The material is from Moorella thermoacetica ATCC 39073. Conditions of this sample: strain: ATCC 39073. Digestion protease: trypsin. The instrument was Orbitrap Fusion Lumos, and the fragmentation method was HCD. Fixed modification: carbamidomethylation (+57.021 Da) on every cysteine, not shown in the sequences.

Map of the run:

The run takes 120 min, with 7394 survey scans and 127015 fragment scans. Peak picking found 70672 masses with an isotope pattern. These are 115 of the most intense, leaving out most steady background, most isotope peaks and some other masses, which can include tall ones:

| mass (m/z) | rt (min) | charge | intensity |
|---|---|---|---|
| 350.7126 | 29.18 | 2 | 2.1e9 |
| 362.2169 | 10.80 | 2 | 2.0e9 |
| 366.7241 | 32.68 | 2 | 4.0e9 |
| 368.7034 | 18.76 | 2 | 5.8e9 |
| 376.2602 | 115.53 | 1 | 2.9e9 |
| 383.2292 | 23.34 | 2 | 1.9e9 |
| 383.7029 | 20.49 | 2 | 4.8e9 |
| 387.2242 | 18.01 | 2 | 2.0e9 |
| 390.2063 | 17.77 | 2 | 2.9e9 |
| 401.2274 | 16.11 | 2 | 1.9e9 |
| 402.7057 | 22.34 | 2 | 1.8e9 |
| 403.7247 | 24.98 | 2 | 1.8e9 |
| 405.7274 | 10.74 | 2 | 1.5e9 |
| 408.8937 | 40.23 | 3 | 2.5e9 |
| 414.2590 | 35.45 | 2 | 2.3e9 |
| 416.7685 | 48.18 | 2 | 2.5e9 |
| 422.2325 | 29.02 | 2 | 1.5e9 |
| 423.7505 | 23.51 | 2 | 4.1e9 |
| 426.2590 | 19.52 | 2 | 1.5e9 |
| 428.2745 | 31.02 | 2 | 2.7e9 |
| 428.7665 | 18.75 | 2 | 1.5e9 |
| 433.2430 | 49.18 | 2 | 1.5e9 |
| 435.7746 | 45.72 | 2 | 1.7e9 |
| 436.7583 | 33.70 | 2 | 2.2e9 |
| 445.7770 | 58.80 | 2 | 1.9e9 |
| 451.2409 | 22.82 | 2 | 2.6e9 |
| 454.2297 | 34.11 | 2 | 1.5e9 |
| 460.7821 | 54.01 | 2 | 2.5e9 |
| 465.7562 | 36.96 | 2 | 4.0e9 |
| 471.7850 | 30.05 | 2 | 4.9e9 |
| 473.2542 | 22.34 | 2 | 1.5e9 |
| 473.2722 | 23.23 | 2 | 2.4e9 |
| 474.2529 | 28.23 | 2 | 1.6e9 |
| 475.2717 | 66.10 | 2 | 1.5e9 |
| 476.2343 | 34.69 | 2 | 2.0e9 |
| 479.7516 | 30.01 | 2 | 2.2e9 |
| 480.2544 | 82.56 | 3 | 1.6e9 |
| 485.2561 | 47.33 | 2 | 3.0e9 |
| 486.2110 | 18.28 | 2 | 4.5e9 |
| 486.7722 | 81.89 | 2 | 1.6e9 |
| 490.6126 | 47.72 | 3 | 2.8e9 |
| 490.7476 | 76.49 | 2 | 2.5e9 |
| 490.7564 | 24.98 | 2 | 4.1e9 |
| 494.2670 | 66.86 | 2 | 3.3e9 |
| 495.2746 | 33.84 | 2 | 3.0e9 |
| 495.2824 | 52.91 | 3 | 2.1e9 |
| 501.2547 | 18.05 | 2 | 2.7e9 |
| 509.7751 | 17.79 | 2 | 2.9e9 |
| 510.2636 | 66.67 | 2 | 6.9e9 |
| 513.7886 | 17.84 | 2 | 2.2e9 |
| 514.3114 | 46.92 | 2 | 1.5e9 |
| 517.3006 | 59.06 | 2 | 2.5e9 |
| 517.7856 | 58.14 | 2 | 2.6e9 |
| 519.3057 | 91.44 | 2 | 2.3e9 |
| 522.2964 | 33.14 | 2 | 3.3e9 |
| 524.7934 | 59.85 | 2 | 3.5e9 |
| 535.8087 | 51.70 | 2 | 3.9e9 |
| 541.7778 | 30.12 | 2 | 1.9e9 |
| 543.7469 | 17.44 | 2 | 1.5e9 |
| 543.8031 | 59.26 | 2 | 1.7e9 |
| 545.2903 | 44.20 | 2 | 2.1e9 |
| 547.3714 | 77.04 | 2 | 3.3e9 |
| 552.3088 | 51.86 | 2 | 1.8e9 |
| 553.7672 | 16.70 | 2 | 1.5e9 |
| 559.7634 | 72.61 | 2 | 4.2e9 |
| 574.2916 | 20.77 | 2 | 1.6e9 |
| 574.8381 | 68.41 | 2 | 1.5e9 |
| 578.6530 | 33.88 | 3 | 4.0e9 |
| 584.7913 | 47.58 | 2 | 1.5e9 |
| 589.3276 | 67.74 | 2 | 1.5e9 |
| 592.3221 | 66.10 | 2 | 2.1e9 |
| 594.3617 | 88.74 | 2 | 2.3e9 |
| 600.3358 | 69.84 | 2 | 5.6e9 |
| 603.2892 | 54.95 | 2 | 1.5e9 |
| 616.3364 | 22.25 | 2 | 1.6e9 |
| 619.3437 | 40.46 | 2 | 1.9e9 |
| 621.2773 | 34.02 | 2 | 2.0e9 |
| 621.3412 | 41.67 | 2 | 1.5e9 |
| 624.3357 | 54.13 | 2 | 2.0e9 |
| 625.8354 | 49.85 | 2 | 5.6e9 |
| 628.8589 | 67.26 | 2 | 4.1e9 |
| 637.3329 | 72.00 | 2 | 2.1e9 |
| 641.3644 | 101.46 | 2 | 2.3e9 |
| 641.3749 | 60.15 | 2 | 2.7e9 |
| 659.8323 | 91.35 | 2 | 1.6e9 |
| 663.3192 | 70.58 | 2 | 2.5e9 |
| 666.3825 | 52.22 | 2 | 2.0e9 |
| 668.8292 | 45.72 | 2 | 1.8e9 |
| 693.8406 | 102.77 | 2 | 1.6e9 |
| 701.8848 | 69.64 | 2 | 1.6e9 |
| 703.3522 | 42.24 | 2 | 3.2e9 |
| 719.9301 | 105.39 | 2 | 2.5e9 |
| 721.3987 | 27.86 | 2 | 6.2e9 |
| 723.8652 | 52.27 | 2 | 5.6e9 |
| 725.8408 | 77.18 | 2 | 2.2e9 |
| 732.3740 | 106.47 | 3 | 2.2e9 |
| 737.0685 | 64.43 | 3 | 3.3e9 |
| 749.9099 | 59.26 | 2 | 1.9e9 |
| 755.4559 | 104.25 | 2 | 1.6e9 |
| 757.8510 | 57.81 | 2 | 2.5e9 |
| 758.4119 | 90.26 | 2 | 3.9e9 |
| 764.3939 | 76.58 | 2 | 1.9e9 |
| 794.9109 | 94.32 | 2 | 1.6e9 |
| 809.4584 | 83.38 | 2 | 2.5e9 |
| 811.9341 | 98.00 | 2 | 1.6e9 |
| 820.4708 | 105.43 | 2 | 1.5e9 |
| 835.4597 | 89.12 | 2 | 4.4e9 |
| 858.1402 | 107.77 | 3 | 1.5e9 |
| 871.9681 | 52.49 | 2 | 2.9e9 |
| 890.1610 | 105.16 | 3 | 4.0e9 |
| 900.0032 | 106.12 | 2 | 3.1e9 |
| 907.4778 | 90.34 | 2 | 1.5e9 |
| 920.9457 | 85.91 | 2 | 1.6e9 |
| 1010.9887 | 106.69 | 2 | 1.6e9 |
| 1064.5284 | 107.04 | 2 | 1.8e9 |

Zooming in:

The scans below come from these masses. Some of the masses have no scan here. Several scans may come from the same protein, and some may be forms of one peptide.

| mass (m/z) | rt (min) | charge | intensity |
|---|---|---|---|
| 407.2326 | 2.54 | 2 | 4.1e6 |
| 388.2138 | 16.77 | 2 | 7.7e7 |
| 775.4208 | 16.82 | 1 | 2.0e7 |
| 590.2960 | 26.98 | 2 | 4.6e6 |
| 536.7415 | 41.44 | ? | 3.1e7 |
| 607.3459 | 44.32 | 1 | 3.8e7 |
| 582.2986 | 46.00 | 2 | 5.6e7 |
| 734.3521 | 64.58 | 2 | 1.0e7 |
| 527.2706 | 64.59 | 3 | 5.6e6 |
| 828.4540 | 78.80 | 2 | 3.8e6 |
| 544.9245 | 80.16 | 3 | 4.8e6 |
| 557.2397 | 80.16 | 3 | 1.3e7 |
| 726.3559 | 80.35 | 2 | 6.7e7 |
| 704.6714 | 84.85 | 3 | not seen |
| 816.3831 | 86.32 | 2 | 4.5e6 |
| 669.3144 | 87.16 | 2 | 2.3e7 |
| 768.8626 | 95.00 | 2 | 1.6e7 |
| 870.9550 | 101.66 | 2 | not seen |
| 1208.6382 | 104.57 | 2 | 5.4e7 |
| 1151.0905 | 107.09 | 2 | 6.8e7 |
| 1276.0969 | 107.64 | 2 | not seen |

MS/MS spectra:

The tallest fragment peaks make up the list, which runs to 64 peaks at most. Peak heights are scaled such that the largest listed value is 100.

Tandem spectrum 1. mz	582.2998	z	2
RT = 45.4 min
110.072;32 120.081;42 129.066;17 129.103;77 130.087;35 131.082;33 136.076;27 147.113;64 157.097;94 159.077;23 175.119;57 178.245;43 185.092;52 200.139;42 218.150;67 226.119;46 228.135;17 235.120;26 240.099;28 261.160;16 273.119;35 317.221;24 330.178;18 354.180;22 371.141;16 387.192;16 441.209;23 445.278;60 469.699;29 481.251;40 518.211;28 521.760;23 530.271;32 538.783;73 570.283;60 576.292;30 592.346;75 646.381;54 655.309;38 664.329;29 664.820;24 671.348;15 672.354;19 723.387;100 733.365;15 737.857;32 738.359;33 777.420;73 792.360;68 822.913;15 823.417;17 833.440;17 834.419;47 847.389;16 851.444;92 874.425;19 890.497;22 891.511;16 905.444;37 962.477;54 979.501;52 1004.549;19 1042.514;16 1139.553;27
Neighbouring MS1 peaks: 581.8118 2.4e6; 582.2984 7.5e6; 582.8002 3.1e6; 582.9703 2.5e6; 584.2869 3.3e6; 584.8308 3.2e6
Marked peaks:
147.113 y1 +K
218.150 y2 +A
317.221 y3 +V
445.278 y5 +GA
592.346 y6 +F
723.387 y7 +M
851.444 y8 +Q
979.501 y9 +Q
538.783 y10(2+) +P
185.092 b2 +SP
441.209 b4 +QQ
129.103 y1-H2O
130.087 y1-NH3
200.139 y2-H2O
834.419 y8-NH3
962.477 y9-NH3
530.271 y10-NH3(2+)
157.097 a2
129.066 int GA
226.119 int PQ
228.135 int GAV
354.180 int PQQ
120.081 imm. F
Assignment: SPQQMFGAVAK
Probability correct: 0.99
Protein: NAD(P)-dependent iron-only hydrogenase catalytic subunit (Moth_1717, Q2RHS0)

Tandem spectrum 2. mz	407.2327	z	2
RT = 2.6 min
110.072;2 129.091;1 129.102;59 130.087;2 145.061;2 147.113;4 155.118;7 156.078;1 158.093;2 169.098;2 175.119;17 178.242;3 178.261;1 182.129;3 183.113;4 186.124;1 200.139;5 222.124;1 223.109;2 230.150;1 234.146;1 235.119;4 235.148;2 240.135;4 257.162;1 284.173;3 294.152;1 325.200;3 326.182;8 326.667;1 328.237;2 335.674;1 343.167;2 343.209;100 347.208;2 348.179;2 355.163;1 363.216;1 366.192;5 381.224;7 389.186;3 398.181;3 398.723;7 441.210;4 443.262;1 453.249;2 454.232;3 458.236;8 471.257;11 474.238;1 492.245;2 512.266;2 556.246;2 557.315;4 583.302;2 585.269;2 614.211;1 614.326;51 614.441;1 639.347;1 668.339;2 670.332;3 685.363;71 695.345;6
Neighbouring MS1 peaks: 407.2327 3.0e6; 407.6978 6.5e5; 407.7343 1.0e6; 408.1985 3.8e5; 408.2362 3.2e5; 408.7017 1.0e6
Marked peaks:
175.119 y1 +R
343.209 y3 +PA
458.236 y4 +D
614.326 y6 +GV
685.363 y7 +A
200.139 b2 +KA
257.162 b3 +G
471.257 b5 +VD
639.347 b7 +PA
158.093 y1-NH3
325.200 y3-H2O
326.182 y3-NH3
441.210 y4-NH3
668.339 y7-NH3
182.129 b2-H2O
183.113 b2-NH3
240.135 b3-NH3
453.249 b5-H2O
454.232 b5-NH3
443.262 a5
398.723 prec-NH3(2+)
169.098 int PA
Assignment: KAGVDPAR
Probability correct: 0.99
Protein: NAD(P)-dependent iron-only hydrogenase catalytic subunit (Moth_1717, Q2RHS0)
Probably mixed in: GSSAMPHK/2 at m/z 407.70, with b2 145.061, y1 147.113, y2 284.173, y3 381.224, y4 512.266, y5 583.302, y6 670.332

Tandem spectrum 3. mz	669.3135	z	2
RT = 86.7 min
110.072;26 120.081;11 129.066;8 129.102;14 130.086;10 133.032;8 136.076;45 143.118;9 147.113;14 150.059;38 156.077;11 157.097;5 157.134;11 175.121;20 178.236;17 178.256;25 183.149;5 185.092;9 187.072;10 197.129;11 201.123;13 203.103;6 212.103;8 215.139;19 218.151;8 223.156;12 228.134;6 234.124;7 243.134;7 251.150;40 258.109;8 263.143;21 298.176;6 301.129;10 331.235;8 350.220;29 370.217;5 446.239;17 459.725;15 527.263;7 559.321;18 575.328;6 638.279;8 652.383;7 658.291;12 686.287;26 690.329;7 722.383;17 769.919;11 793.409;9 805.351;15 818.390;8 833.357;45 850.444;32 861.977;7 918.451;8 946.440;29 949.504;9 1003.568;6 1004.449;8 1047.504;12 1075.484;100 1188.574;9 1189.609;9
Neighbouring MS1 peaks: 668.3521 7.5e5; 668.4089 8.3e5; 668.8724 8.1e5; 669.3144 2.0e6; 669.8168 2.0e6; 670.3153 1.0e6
Marked peaks:
150.059 y1 +M
263.143 y2 +I
129.066 b2 +AG
258.109 b3 +E
686.287 b6 +QYH
833.357 b7 +F
946.440 b8 +I
1075.484 b9 +E
1188.574 b10 +I
658.291 a6
918.451 a8
527.263 int HFIE
110.072 imm. H
120.081 imm. F
136.076 imm. Y
Assignment: AGEQYHFIEIM
Probability correct: 0.99
Protein: NAD(P)-dependent iron-only hydrogenase catalytic subunit (Moth_1717, Q2RHS0)

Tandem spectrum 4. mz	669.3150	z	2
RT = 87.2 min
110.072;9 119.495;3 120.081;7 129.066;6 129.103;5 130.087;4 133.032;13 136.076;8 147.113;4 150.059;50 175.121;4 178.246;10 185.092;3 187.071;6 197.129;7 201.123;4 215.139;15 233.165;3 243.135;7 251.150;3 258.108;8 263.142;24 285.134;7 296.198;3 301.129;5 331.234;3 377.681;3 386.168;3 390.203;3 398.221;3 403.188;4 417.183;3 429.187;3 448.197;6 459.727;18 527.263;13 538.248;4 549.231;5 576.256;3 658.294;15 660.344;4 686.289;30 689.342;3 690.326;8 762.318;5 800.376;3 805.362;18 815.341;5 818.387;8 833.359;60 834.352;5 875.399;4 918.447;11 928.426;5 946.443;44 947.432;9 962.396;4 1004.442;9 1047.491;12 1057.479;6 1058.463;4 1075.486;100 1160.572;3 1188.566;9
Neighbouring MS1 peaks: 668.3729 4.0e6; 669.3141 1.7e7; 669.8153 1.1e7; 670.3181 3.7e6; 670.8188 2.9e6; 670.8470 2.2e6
The same precursor as scan 3. Recurring here: that scan's b3, b6, b7, b8, b9, b10, y1 and y2.
Marked peaks:
150.059 y1 +M
263.142 y2 +I
129.066 b2 +AG
258.108 b3 +E
386.168 b4 +Q
549.231 b5 +Y
686.289 b6 +H
833.359 b7 +F
417.183 b7(2+)
946.443 b8 +I
1075.486 b9 +E
538.248 b9(2+)
1188.566 b10 +I
815.341 b7-H2O
928.426 b8-H2O
1057.479 b9-H2O
1058.463 b9-NH3
658.294 a6
805.362 a7
918.447 a8
1047.491 a9
1160.572 a10
187.071 int GE
215.139 int IE-CO
243.135 int IE
285.134 int HF
301.129 int YH
390.203 int FIE
398.221 int HFI
429.187 int QYH
448.197 int YHF
527.263 int HFIE
576.256 int QYHF
110.072 imm. H
120.081 imm. F
136.076 imm. Y
Assignment: AGEQYHFIEIM
Probability correct: 0.99
Protein: NAD(P)-dependent iron-only hydrogenase catalytic subunit (Moth_1717, Q2RHS0)

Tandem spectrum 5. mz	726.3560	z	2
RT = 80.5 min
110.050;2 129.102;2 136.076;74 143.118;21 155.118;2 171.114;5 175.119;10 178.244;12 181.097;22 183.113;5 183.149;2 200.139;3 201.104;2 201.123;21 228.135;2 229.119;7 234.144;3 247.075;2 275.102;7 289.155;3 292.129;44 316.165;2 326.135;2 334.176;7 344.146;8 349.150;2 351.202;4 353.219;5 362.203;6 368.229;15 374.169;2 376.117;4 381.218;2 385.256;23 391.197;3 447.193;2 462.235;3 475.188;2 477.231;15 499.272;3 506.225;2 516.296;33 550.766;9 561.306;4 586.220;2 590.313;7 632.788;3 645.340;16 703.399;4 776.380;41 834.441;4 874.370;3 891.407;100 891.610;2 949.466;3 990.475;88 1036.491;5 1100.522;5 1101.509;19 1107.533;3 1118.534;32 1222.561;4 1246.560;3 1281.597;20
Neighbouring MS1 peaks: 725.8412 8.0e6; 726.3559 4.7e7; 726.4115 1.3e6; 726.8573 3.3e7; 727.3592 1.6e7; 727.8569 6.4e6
Marked peaks:
175.119 y1 +R
385.256 y3 +PI
516.296 y4 +M
645.340 y5 +E
776.380 y6 +M
891.407 y7 +D
990.475 y8 +V
1118.534 y9 +Q
1281.597 y10 +Y
171.114 b2 +GI
334.176 b3 +Y
462.235 b4 +Q
561.306 b5 +V
368.229 y3-NH3
499.272 y4-NH3
1100.522 y9-H2O
1101.509 y9-NH3
550.766 y9-H2O(2+)
632.788 y10-NH3(2+)
316.165 b3-H2O
143.118 a2
200.139 int QV-CO
228.135 int QV
247.075 int DM
292.129 int YQ
376.117 int DME
391.197 int YQV
475.188 int VDME
506.225 int YQVD
136.076 imm. Y
Assignment: GIYQVDMEMPIR
Probability correct: 0.99
Protein: NAD(P)-dependent iron-only hydrogenase catalytic subunit (Moth_1717, Q2RHS0)
Probably mixed in: DLDASDMLIDGASK/2 at m/z 725.84, with b2 229.119, y2 234.144, b3 344.146, y4 362.203, y5 477.231, y6 590.313, y7 703.399, y8 834.441, y9 949.466, y11 1107.533, y12 1222.561

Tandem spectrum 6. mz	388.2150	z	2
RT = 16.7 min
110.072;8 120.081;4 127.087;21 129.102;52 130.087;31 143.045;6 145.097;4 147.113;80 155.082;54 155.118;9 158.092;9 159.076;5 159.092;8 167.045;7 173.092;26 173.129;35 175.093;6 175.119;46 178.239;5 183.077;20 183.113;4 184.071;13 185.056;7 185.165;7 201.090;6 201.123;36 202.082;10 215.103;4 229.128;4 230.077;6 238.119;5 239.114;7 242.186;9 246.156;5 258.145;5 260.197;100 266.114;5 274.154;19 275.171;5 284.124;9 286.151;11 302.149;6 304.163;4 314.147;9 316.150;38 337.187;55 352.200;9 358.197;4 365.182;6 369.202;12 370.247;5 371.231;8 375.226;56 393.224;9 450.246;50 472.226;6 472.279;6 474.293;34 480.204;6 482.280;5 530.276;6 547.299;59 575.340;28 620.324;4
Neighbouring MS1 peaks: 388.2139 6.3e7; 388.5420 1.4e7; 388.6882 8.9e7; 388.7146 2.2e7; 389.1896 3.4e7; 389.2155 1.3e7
Marked peaks:
147.113 y1 +K
260.197 y2 +I
375.226 y3 +D
474.293 y4 +V
575.340 y5 +T
201.090 b2 +EA
129.102 y1-H2O
130.087 y1-NH3
242.186 y2-H2O
358.197 y3-NH3
183.077 b2-H2O
284.124 b3-H2O
173.092 a2
316.150 int TVD
Assignment: EATVDIK
Probability correct: 0.99
Protein: NAD(P)-dependent iron-only hydrogenase catalytic subunit (Moth_1717, Q2RHS0)

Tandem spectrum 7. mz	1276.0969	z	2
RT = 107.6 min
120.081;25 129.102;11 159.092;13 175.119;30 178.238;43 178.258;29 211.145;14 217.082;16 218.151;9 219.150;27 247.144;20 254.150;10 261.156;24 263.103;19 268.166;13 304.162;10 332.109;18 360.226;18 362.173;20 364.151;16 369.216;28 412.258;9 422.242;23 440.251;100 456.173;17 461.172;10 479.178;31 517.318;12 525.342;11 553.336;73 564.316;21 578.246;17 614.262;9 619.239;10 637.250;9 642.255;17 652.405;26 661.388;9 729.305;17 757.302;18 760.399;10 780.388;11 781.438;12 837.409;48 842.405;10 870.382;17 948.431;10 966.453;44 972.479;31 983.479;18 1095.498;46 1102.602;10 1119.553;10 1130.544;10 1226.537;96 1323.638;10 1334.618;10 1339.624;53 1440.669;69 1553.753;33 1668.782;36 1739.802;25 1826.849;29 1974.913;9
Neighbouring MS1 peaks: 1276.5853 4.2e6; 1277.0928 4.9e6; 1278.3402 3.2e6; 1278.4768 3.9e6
Marked peaks:
175.119 y1 +R
304.162 y2 +E
564.316 y4 +FI
780.388 y6 +SE
837.409 y7 +G
966.453 y8 +E
1095.498 y9 +E
1226.537 y10 +M
1339.624 y11 +I
1440.669 y12 +T
1553.753 y13 +L
1668.782 y14 +D
1739.802 y15 +A
1826.849 y16 +S
247.144 b2 +VF
362.173 b3 +D
578.246 b5 +TD
219.150 a2
217.082 int DT
263.103 int FD
332.109 int DTD
364.151 int FDT
479.178 int FDTD
120.081 imm. F
Assignment: VFDTDFSADLTIMEEGSEFIER
Probability correct: 0.90
Protein: NAD(P)-dependent iron-only hydrogenase catalytic subunit (Moth_1717, Q2RHS0)

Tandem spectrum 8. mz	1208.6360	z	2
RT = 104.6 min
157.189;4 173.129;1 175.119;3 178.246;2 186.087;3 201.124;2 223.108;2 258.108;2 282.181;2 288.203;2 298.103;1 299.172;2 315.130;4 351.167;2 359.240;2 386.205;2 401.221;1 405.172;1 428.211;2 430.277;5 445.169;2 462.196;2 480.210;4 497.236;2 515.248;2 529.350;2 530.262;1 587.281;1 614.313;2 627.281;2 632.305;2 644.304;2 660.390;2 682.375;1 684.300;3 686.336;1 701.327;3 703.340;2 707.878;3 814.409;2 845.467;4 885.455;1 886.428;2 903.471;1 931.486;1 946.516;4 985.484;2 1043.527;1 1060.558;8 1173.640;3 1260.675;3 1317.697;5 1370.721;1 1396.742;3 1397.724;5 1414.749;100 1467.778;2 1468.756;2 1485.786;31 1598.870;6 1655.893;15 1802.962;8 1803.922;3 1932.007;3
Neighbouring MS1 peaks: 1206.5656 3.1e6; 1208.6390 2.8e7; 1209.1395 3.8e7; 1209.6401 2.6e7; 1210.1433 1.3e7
Marked peaks:
175.119 y1 +R
288.203 y2 +L
359.240 y3 +A
430.277 y4 +A
529.350 y5 +V
660.390 y6 +M
845.467 y8 +GQ
946.516 y9 +T
1060.558 y10 +N
1173.640 y11 +I
1260.675 y12 +S
1317.697 y13 +G
1414.749 y14 +P
707.878 y14(2+)
1485.786 y15 +A
1598.870 y16 +L
1655.893 y17 +G
1802.962 y18 +F
1932.007 y19 +E
614.313 b6
931.486 b9 +FGL
1043.527 y10-NH3
1396.742 y14-H2O
1397.724 y14-NH3
1467.778 y15-H2O
1468.756 y15-NH3
282.181 b3-H2O
173.129 int SI-CO
186.087 int GQ
201.124 int SI
258.108 int QE
299.172 int IGQ
315.130 int GQE
386.205 int SIGQ
462.196 int GQEF
Assignment: VSIGQEFGLAPGSINTGQMVAALR
Probability correct: 0.99
Protein: NAD(P)-dependent iron-only hydrogenase catalytic subunit (Moth_1717, Q2RHS0)

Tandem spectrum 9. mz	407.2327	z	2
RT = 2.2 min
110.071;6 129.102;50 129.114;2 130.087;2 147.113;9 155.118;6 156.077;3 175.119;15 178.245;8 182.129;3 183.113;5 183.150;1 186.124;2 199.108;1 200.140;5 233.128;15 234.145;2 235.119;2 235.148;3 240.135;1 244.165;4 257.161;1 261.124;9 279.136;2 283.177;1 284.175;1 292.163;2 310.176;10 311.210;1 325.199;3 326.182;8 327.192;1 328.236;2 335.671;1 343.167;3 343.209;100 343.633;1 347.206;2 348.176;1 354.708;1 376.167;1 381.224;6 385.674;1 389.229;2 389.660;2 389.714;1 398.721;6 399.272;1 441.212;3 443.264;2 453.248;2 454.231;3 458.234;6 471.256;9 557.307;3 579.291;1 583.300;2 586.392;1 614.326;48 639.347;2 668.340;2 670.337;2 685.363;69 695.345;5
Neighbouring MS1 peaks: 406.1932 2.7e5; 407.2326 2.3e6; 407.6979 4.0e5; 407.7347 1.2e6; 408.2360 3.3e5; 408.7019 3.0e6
The same precursor as scan 2 and at about the same time. The peaks in common include that scan's b3, b5, b7, y1, y3, y4, y6 and y7.
Marked peaks:
175.119 y1 +R
343.209 y3 +PA
458.234 y4 +D
557.307 y5 +V
614.326 y6 +G
685.363 y7 +A
200.140 b2 +KA
257.161 b3 +G
471.256 b5 +VD
639.347 b7 +PA
325.199 y3-H2O
326.182 y3-NH3
441.212 y4-NH3
668.340 y7-NH3
182.129 b2-H2O
183.113 b2-NH3
240.135 b3-NH3
453.248 b5-H2O
454.231 b5-NH3
443.264 a5
398.721 prec-NH3(2+)
129.114 imm. R
Assignment: KAGVDPAR
Probability correct: 0.99
Protein: NAD(P)-dependent iron-only hydrogenase catalytic subunit (Moth_1717, Q2RHS0)

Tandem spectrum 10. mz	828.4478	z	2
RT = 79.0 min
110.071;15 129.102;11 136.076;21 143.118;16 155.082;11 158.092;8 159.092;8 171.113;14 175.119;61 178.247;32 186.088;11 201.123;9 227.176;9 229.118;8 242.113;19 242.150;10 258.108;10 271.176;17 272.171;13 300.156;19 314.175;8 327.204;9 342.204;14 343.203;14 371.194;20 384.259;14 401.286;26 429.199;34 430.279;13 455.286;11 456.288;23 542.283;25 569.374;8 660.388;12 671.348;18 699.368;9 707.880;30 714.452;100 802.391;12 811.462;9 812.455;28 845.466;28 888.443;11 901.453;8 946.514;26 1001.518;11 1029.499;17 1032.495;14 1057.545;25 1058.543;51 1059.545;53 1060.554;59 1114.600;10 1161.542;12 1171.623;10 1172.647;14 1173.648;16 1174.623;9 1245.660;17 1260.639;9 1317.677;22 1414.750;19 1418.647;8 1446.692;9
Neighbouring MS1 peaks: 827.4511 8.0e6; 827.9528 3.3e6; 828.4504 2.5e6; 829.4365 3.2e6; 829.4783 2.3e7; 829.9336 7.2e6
Compared with scan 8, the neutral mass is about 760.38 Da lighter. Recurring here: scan 8's y6, y8, y9, y10, y11, y13, y14 and y14(2+). Shifted by that mass: scan 8's b9 to 171.113 (b2 here).
Marked peaks:
175.119 y1 +R
430.279 y4 +AAL
660.388 y6 +MV
845.466 y8 +GQ
946.514 y9 +T
1060.554 y10 +N
1173.648 y11 +I
1317.677 y13 +GS
1414.750 y14 +P
707.880 y14(2+)
171.113 b2 +GL
242.150 b3 +A
158.092 y1-NH3
271.176 y2-NH3
699.368 y14-NH3(2+)
143.118 a2
242.113 int PGS
Assignment: GLAPGSINTGQMVAALR
Probability correct: 0.99
Protein: NAD(P)-dependent iron-only hydrogenase catalytic subunit (Moth_1717, Q2RHS0)

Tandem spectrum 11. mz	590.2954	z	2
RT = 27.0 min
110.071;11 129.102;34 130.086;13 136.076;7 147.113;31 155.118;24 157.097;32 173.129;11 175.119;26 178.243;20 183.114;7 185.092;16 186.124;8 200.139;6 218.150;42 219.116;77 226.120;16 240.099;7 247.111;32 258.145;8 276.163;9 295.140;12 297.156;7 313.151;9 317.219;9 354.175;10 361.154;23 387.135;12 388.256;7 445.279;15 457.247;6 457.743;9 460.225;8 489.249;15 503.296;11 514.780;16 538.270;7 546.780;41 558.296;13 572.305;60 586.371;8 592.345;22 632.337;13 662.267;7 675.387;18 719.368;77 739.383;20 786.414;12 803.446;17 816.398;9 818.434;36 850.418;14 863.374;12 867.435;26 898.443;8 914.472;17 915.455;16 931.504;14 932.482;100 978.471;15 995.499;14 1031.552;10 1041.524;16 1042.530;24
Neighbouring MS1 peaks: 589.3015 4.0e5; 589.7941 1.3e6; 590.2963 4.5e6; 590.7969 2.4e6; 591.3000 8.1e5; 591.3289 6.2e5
Against scan 1, this peptide measures about 15.99 Da heavier. Recurring here: that scan's b2, y1, y2, y3, y5 and y6. Moved by the same mass, divided by the ion's charge: scan 1's y7 to 739.383, y8 to 867.435, y9 to 995.499, y10(2+) to 546.780.
Marked peaks:
147.113 y1 +K
218.150 y2 +A
317.219 y3 +V
388.256 y4 +A
445.279 y5 +G
592.345 y6 +F
739.383 y7 +M[+15.9949]
867.435 y8 +Q
995.499 y9 +Q
546.780 y10(2+) +P
185.092 b2 +SP
313.151 b3 +Q
863.374 b8
129.102 y1-H2O
130.086 y1-NH3
200.139 y2-H2O
675.387 y7-CH4SO
803.446 y8-CH4SO
850.418 y8-NH3
931.504 y9-CH4SO
978.471 y9-NH3
514.780 y10-CH4SO(2+)
538.270 y10-NH3(2+)
295.140 b3-H2O
898.443 b9-CH4SO
157.097 a2
558.296 prec-CH4SO(2+)
354.175 int PQQ
Assignment: SPQQM[+15.9949]FGAVAK
Probability correct: 0.99
Protein: NAD(P)-dependent iron-only hydrogenase catalytic subunit (Moth_1717, Q2RHS0)
Probably mixed in: M[+15.9949]VNVSENITR/2 at m/z 589.79, with y1 175.119, b2 247.111, b3 361.154, b4 460.225, y4 503.296, y5 632.337, y6 719.368, y7 818.434, y8 932.482, y9 1031.552

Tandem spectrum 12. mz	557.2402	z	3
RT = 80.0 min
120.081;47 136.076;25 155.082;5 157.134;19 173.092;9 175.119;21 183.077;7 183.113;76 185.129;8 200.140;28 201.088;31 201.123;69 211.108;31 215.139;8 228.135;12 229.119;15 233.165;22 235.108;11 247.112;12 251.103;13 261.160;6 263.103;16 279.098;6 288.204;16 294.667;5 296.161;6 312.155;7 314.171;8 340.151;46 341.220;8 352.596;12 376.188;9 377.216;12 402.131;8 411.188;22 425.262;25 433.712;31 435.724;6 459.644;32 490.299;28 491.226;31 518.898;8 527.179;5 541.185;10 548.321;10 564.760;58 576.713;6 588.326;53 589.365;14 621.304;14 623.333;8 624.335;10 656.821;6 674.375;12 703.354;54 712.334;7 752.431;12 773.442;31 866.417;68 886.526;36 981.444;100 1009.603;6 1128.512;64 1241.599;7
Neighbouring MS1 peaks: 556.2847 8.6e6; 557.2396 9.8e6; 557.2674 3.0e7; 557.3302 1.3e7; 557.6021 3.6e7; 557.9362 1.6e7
Marked peaks:
175.119 y1 +R
377.216 y3 +TT
490.299 y4 +L
589.365 y5 +V
752.431 y6 +Y
136.076 imm. Y
Assignment: DSGYQDVDYVLTTR with a calcium ion in place of two protons (+37.947 Da); the site is not settled
Probability correct: 0.40
Protein: NAD(P)-dependent iron-only hydrogenase catalytic subunit (Moth_1717, Q2RHS0), if the peptide is right

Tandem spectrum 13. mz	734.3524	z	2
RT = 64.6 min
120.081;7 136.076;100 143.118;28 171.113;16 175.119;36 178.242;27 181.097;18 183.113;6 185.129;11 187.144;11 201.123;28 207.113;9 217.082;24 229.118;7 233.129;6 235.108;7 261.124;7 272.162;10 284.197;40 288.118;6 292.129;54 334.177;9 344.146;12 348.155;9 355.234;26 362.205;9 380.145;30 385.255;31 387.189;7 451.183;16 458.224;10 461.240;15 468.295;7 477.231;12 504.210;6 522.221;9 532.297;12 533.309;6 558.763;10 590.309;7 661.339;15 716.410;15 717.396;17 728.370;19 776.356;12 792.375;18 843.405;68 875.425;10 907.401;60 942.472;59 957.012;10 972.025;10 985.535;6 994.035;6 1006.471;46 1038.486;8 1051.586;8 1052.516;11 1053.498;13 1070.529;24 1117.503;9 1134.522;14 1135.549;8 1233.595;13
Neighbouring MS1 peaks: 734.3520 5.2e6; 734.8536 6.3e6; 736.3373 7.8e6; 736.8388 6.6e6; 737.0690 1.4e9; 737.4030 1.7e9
Relative to scan 5, the neutral mass is about 15.99 Da heavier. Recurring here: that scan's b2, b3, y1 and y3. Moved by the same mass: scan 5's y4 to 532.297, y5 to 661.339, y6 to 792.375, y7 to 907.401, y8 to 1006.471.
Marked peaks:
175.119 y1 +R
385.255 y3 +PI
532.297 y4 +M[+15.9949]
661.339 y5 +E
792.375 y6 +M
907.401 y7 +D
1006.471 y8 +V
1134.522 y9 +Q
171.113 b2 +GI
334.177 b3 +Y
468.295 y4-CH4SO
843.405 y7-CH4SO
942.472 y8-CH4SO
1070.529 y9-CH4SO
1117.503 y9-NH3
558.763 y9-H2O(2+)
1233.595 y10-CH4SO
143.118 a2
136.076 imm. Y
Assignment: GIYQVDMEM[+15.9949]PIR
Probability correct: 0.98
Protein: NAD(P)-dependent iron-only hydrogenase catalytic subunit (Moth_1717, Q2RHS0)

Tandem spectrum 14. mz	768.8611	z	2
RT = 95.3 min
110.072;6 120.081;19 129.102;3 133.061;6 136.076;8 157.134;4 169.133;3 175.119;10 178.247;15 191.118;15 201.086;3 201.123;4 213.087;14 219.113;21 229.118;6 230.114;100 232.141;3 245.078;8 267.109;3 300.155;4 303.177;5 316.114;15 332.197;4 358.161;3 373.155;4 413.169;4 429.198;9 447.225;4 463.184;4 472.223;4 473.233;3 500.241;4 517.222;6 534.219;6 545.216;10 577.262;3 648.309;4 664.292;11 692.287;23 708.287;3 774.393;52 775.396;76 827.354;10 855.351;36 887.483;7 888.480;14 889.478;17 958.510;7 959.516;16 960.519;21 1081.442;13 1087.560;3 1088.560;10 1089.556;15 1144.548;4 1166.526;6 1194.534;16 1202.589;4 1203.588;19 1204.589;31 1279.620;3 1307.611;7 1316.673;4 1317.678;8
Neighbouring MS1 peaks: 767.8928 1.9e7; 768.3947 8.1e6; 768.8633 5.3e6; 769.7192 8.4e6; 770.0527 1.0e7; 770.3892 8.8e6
Marked peaks:
133.061 y1 +N
230.114 y2 +P
545.216 b4
692.287 b5 +F
855.351 b6 +Y
1081.442 b8 +PE
1194.534 b9 +L
1307.611 b10 +I
213.087 y2-NH3
517.222 a4
664.292 a5
827.354 a6
1279.620 a10
110.072 imm. H
120.081 imm. F
136.076 imm. Y
Assignment: FMEHFYPELIPN
Probability correct: 0.99
Protein: NAD(P)-dependent iron-only hydrogenase catalytic subunit (Moth_1717, Q2RHS0)

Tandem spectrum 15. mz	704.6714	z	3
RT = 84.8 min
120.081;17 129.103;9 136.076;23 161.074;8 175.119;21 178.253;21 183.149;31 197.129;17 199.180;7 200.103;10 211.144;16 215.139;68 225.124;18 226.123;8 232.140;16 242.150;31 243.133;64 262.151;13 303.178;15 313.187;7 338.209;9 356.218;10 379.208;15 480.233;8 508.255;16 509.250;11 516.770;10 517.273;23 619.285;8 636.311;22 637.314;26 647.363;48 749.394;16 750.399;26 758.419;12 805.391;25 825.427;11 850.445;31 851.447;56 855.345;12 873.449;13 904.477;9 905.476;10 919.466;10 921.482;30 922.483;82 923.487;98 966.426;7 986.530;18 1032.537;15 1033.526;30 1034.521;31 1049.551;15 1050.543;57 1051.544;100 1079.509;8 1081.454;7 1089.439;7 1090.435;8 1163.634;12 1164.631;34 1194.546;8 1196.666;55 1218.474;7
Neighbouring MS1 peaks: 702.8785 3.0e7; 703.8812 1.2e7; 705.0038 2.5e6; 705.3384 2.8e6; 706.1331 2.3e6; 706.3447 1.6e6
Against scan 14, the neutral mass is about 575.28 Da heavier. Shared peaks include that scan's b6, b8 and b9. Shifted by that mass: scan 14's y2 to 805.391 (y7 here).
Marked peaks:
805.391 y7
855.345 b6
1081.454 b8 +PE
1194.546 b9 +L
129.103 y1-H2O
120.081 imm. F
136.076 imm. Y
Assignment: FMEHFYPELIPNVSTCK
Probability correct: 0.90
Protein: NAD(P)-dependent iron-only hydrogenase catalytic subunit (Moth_1717, Q2RHS0)
Probably mixed in: LPPIIDLQVDAGR/2 at m/z 703.91, with y1 175.119, b2 211.144, y2 232.140, y3 303.178, y5 517.273, y7 758.419, y9 986.530, y11 1196.666

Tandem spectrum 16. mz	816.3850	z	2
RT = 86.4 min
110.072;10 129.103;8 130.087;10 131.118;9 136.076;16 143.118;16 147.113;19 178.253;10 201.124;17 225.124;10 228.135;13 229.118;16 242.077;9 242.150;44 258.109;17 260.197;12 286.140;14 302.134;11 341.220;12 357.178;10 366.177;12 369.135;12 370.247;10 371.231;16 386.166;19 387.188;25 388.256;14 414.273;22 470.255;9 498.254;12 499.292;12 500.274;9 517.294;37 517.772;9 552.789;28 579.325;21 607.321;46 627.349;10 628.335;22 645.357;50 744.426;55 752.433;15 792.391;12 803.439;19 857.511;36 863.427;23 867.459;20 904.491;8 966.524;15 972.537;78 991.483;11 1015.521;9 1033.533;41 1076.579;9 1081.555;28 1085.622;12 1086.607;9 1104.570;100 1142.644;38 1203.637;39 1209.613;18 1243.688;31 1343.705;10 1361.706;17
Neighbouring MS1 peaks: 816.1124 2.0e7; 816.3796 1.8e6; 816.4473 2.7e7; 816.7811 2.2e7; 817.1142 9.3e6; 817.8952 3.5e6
Marked peaks:
752.433 y6
867.459 y7 +D
966.524 y8 +V
1081.555 y9 +D
1209.613 y10 +Q
242.077 b3-H2O
136.076 imm. Y
Assignment: DSGYQDVDYVLTTR
Probability correct: 0.90
Protein: NAD(P)-dependent iron-only hydrogenase catalytic subunit (Moth_1717, Q2RHS0)
Probably mixed in: IQVEHPVTEAVTGIDLVQEQIK/3 at m/z 816.11, with y1 147.113, b2 242.150, y2 260.197, b3 341.220, y3 388.256, b5 607.321, y5 645.357, y6 744.426, b7 803.439, y7 857.511, b8 904.491, y8 972.537, b9 1033.533, y9 1085.622, b10 1104.570, y10 1142.644, b11 1203.637, y11 1243.688, b13 1361.706

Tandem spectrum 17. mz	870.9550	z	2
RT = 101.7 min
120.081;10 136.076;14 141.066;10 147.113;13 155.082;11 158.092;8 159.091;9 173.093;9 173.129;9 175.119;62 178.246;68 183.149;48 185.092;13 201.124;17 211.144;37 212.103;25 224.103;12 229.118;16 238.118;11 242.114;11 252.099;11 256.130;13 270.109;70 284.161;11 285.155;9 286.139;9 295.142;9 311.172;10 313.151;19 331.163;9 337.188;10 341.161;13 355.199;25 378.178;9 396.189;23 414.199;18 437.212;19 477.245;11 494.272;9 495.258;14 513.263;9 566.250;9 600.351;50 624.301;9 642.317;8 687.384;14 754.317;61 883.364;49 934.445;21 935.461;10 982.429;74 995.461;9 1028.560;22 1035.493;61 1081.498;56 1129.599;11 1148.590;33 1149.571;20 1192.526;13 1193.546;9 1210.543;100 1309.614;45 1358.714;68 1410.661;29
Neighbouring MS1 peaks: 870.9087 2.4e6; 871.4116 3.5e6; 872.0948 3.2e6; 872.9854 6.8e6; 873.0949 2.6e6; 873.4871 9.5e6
Marked peaks:
147.113 y1 +K
600.351 y5
687.384 y6 +S
934.445 y8 +SC
1035.493 y9 +T
1358.714 y12 +PLI
270.109 b3 +DGP
252.099 b3-H2O
242.114 a3
341.161 int PGW
159.091 imm. W
Assignment: DGPLPLITSCSPGWIK
Probability correct: 0.99
Protein: NAD(P)-dependent iron-only hydrogenase catalytic subunit (Moth_1717, Q2RHS0)
Probably mixed in: GTATTVEVVEGMEFDR/2 at m/z 870.91, with y1 175.119, b4 331.163, y3 437.212, y6 754.317, y7 883.364, y8 982.429, y9 1081.498, y10 1210.543, y11 1309.614, y12 1410.661

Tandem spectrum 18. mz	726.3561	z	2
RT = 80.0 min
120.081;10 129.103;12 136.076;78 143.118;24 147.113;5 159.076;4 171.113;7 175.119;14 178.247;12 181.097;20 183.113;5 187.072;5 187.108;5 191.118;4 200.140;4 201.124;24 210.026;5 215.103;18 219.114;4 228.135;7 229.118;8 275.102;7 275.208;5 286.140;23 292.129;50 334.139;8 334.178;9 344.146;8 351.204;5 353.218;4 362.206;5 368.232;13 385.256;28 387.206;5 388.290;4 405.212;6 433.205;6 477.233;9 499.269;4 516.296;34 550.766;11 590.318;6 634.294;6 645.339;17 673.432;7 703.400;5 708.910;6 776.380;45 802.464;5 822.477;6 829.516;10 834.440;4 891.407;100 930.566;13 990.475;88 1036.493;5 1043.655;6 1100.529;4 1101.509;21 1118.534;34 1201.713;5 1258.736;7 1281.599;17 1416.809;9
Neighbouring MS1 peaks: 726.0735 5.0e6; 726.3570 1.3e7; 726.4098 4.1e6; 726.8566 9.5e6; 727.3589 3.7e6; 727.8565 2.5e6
The same precursor as scan 5 and at about the same time. The peaks in common include scan 5's y3, y4, y5, y6, y7, y8, y9 and y10.
Marked peaks:
175.119 y1 +R
385.256 y3 +PI
516.296 y4 +M
645.339 y5 +E
776.380 y6 +M
891.407 y7 +D
990.475 y8 +V
1118.534 y9 +Q
1281.599 y10 +Y
171.113 b2 +GI
334.178 b3 +Y
368.232 y3-NH3
499.269 y4-NH3
1100.529 y9-H2O
1101.509 y9-NH3
550.766 y9-H2O(2+)
143.118 a2
200.140 int QV-CO
228.135 int QV
292.129 int YQ
405.212 int IYQ
136.076 imm. Y
Assignment: GIYQVDMEMPIR
Probability correct: 0.99
Protein: NAD(P)-dependent iron-only hydrogenase catalytic subunit (Moth_1717, Q2RHS0)
Probably mixed in: VDAFVAGVGTGGTLTGVGEVLKK/3 at m/z 725.74, with y1 147.113, b2 215.103, y2 275.208, b3 286.140, y3 388.290, y8 829.516, y9 930.566, y12 1201.713, y13 1258.736, y15 1416.809

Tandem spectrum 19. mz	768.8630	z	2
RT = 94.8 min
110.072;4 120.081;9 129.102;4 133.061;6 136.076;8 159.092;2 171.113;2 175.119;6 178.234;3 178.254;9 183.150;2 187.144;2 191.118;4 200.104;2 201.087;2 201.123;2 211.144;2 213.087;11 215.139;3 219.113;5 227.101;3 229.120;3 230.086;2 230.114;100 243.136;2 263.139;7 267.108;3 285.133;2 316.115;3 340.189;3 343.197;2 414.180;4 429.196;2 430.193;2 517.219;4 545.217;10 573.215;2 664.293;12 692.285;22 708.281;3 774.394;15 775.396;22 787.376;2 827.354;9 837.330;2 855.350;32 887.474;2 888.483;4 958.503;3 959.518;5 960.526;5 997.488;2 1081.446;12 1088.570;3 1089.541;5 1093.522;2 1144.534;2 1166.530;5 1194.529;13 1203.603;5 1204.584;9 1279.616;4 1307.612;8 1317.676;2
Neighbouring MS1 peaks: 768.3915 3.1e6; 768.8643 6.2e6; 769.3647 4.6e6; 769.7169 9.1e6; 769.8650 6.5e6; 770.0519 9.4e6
The same precursor as scan 14. The peaks in common include scan 14's b4, b5, b6, b8, b9, b10, y1 and y2.
Marked peaks:
133.061 y1 +N
230.114 y2 +P
343.197 y3 +I
545.217 b4
692.285 b5 +F
855.350 b6 +Y
1081.446 b8 +PE
1194.529 b9 +L
1307.612 b10 +I
213.087 y2-NH3
517.219 a4
664.293 a5
827.354 a6
1166.530 a9
1279.616 a10
183.150 int IP-CO
211.144 int IP
215.139 int EL-CO
227.101 int PE
243.136 int EL
267.108 int EH
285.133 int HF
340.189 int PEL
414.180 int EHF
110.072 imm. H
120.081 imm. F
136.076 imm. Y
Assignment: FMEHFYPELIPN
Probability correct: 0.99
Protein: NAD(P)-dependent iron-only hydrogenase catalytic subunit (Moth_1717, Q2RHS0)

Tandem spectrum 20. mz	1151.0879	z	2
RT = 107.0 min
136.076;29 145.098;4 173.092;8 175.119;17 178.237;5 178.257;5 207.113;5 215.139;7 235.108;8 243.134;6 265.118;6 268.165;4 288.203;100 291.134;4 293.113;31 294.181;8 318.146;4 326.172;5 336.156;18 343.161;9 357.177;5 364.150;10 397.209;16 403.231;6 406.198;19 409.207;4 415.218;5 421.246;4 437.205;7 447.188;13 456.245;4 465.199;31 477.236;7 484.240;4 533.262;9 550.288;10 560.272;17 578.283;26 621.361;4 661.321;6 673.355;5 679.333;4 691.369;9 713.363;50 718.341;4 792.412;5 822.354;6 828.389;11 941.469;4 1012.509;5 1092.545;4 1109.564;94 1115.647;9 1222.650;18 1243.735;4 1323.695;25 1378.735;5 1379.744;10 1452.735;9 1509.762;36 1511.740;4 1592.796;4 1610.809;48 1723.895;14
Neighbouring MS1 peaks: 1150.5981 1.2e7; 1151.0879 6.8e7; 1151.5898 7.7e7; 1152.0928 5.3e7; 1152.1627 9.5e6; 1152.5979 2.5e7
Marked peaks:
175.119 y1 +R
288.203 y2 +I
403.231 y3 +D
713.363 y5 +FY
828.389 y6 +D
941.469 y7 +L
1012.509 y8 +A
1109.564 y9 +P
1222.650 y10 +L
1323.695 y11 +T
1452.735 y12 +E
1509.762 y13 +G
1610.809 y14 +T
1723.895 y15 +I
173.092 b2 +TA
336.156 b3 +Y
465.199 b4 +E
578.283 b5 +L
691.369 b6 +I
792.412 b7 +T
1092.545 y9-NH3
1592.796 y14-H2O
318.146 b3-H2O
447.188 b4-H2O
560.272 b5-H2O
673.355 b6-H2O
145.098 a2
437.205 a4
550.288 a5
207.113 int AY-CO
215.139 int IT
235.108 int AY
243.134 int EL
265.118 int YE-CO
293.113 int YE
364.150 int AYE
397.209 int PALD
406.198 int YEL
477.236 int AYEL
136.076 imm. Y
Assignment: TAYELITGETLPALDFYDIR
Probability correct: 0.99
Protein: NAD(P)-dependent iron-only hydrogenase catalytic subunit (Moth_1717, Q2RHS0)

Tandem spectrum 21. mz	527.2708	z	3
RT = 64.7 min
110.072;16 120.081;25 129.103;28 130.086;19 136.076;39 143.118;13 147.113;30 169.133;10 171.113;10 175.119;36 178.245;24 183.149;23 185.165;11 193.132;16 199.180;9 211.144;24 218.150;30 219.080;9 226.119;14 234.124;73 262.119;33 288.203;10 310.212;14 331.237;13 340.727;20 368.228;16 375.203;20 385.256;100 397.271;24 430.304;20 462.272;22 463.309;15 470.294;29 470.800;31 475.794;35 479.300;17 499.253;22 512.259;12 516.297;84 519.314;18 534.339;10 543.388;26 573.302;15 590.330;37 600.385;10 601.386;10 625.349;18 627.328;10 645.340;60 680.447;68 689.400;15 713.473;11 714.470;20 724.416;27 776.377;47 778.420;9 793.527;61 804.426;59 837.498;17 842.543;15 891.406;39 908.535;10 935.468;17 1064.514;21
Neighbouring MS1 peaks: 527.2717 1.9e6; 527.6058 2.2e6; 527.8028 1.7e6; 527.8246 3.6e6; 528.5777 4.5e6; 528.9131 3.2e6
Against scan 18, the neutral mass is about 128.09 Da heavier. Recurring here: scan 18's y1, y3, y4, y5, y6 and y7. Moved by the same mass: scan 18's b3 to 462.272 (b4 here).
Marked peaks:
175.119 y1 +R
288.203 y2 +I
385.256 y3 +P
193.132 y3(2+)
516.297 y4 +M
645.340 y5 +E
776.377 y6 +M
891.406 y7 +D
462.272 b4
590.330 b5 +Q
689.400 b6 +V
804.426 b7 +D
935.468 b8 +M
1064.514 b9 +E
368.228 y3-NH3
627.328 y5-H2O
573.302 b5-NH3
136.076 imm. Y
Assignment: KGIYQVDMEMPIR
Probability correct: 0.99
Protein: NAD(P)-dependent iron-only hydrogenase catalytic subunit (Moth_1717, Q2RHS0)

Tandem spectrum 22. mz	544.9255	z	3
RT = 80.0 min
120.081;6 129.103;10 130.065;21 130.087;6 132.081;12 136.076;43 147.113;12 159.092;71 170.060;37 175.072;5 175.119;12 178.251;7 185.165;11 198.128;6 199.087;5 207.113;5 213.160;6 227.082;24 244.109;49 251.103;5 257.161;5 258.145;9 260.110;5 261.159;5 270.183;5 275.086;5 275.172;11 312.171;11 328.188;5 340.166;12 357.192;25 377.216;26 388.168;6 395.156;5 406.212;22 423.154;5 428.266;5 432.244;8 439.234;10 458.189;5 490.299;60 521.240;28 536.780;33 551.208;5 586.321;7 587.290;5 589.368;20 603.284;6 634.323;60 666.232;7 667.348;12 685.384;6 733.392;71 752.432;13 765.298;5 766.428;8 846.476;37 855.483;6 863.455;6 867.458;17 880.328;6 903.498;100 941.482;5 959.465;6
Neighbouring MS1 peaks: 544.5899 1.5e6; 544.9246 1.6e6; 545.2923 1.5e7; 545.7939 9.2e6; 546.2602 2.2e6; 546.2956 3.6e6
Marked peaks:
175.119 y1 +R
377.216 y3 +TT
490.299 y4 +L
589.368 y5 +V
752.432 y6 +Y
867.458 y7 +D
423.154 b4
551.208 b5 +Q
666.232 b6 +D
765.298 b7 +V
880.328 b8 +D
175.072 a2
395.156 a4
458.189 int QDVD
136.076 imm. Y
Assignment: DSGYQDVDYVLTTR picked at isotope +1
Probability correct: 0.99
Protein: NAD(P)-dependent iron-only hydrogenase catalytic subunit (Moth_1717, Q2RHS0)

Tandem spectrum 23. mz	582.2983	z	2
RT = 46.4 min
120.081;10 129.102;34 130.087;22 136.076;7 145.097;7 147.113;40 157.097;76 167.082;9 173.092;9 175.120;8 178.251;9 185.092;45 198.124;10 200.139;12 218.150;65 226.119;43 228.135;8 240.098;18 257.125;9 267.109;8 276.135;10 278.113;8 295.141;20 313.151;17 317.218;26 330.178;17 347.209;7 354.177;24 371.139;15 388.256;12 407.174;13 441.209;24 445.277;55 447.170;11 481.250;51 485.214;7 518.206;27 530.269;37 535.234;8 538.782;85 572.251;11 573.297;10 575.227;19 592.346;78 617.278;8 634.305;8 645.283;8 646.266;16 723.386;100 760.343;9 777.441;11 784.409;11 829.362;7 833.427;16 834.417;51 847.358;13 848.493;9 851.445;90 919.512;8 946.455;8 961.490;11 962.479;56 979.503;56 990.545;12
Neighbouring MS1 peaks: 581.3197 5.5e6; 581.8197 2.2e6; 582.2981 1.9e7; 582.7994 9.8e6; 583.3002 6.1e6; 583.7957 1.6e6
The same precursor as scan 1. Recurring here: that scan's y2, y3, y5, y6, y7, y8, y9 and y10(2+).
Marked peaks:
147.113 y1 +K
218.150 y2 +A
317.218 y3 +V
388.256 y4 +A
445.277 y5 +G
592.346 y6 +F
723.386 y7 +M
851.445 y8 +Q
979.503 y9 +Q
538.782 y10(2+) +P
185.092 b2 +SP
313.151 b3 +Q
441.209 b4 +Q
572.251 b5 +M
946.455 b9
129.102 y1-H2O
130.087 y1-NH3
200.139 y2-H2O
834.417 y8-NH3
962.479 y9-NH3
530.269 y10-NH3(2+)
167.082 b2-H2O
295.141 b3-H2O
829.362 b8-H2O
157.097 a2
573.297 prec-H2O(2+)
198.124 int PQ-CO
226.119 int PQ
228.135 int GAV
257.125 int QQ
276.135 int FGA
354.177 int PQQ
407.174 int QMF
535.234 int QQMF
120.081 imm. F
Assignment: SPQQMFGAVAK
Probability correct: 0.99
Protein: NAD(P)-dependent iron-only hydrogenase catalytic subunit (Moth_1717, Q2RHS0)

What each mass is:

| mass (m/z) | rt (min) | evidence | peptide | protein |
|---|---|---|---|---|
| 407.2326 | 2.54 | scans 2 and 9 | KAGVDPAR | NAD(P)-dependent iron-only hydrogenase catalytic subunit (Q2RHS0) |
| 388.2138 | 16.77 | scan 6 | EATVDIK | NAD(P)-dependent iron-only hydrogenase catalytic subunit (Q2RHS0) |
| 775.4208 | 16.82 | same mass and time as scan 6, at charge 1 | EATVDIK | NAD(P)-dependent iron-only hydrogenase catalytic subunit (Q2RHS0) |
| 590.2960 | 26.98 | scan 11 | SPQQM[+15.9949]FGAVAK | NAD(P)-dependent iron-only hydrogenase catalytic subunit (Q2RHS0) |
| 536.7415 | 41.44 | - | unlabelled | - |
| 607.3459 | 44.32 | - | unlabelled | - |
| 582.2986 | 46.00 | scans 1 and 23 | SPQQMFGAVAK | NAD(P)-dependent iron-only hydrogenase catalytic subunit (Q2RHS0) |
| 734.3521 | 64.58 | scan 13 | GIYQVDMEM[+15.9949]PIR | NAD(P)-dependent iron-only hydrogenase catalytic subunit (Q2RHS0) |
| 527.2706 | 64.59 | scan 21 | KGIYQVDMEMPIR | NAD(P)-dependent iron-only hydrogenase catalytic subunit (Q2RHS0) |
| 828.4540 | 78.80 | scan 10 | GLAPGSINTGQMVAALR | NAD(P)-dependent iron-only hydrogenase catalytic subunit (Q2RHS0) |
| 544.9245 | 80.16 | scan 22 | DSGYQDVDYVLTTR picked at isotope +1 | NAD(P)-dependent iron-only hydrogenase catalytic subunit (Q2RHS0) |
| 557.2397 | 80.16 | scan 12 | DSGYQDVDYVLTTR with a calcium ion in place of two protons (+37.947 Da); the site is not settled (only a guess) | NAD(P)-dependent iron-only hydrogenase catalytic subunit (Q2RHS0), if the peptide is right |
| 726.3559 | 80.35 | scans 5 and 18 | GIYQVDMEMPIR | NAD(P)-dependent iron-only hydrogenase catalytic subunit (Q2RHS0) |
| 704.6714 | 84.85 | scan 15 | FMEHFYPELIPNVSTCK | NAD(P)-dependent iron-only hydrogenase catalytic subunit (Q2RHS0) |
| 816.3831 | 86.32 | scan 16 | DSGYQDVDYVLTTR | NAD(P)-dependent iron-only hydrogenase catalytic subunit (Q2RHS0) |
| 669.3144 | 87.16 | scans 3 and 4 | AGEQYHFIEIM | NAD(P)-dependent iron-only hydrogenase catalytic subunit (Q2RHS0) |
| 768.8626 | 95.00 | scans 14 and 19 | FMEHFYPELIPN | NAD(P)-dependent iron-only hydrogenase catalytic subunit (Q2RHS0) |
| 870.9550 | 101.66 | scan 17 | DGPLPLITSCSPGWIK | NAD(P)-dependent iron-only hydrogenase catalytic subunit (Q2RHS0) |
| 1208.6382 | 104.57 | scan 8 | VSIGQEFGLAPGSINTGQMVAALR | NAD(P)-dependent iron-only hydrogenase catalytic subunit (Q2RHS0) |
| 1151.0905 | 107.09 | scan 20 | TAYELITGETLPALDFYDIR | NAD(P)-dependent iron-only hydrogenase catalytic subunit (Q2RHS0) |
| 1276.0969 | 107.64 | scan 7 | VFDTDFSADLTIMEEGSEFIER | NAD(P)-dependent iron-only hydrogenase catalytic subunit (Q2RHS0) |

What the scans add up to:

- Scans 1, 2, 3, 4, 5, 6, 7, 8, 9, 10, 11, 13, 14, 15, 16, 17, 18, 19, 20, 21, 22 and 23: 14 peptides of NAD(P)-dependent iron-only hydrogenase catalytic subunit (Moth_1717, Q2RHS0). These scans cover residues 236-259, 266-287, 291-334, 340-347, 370-383, 431-450, 457-463, 487-497 and 523-535 of its 573 residues. Scan 12 may belong here too.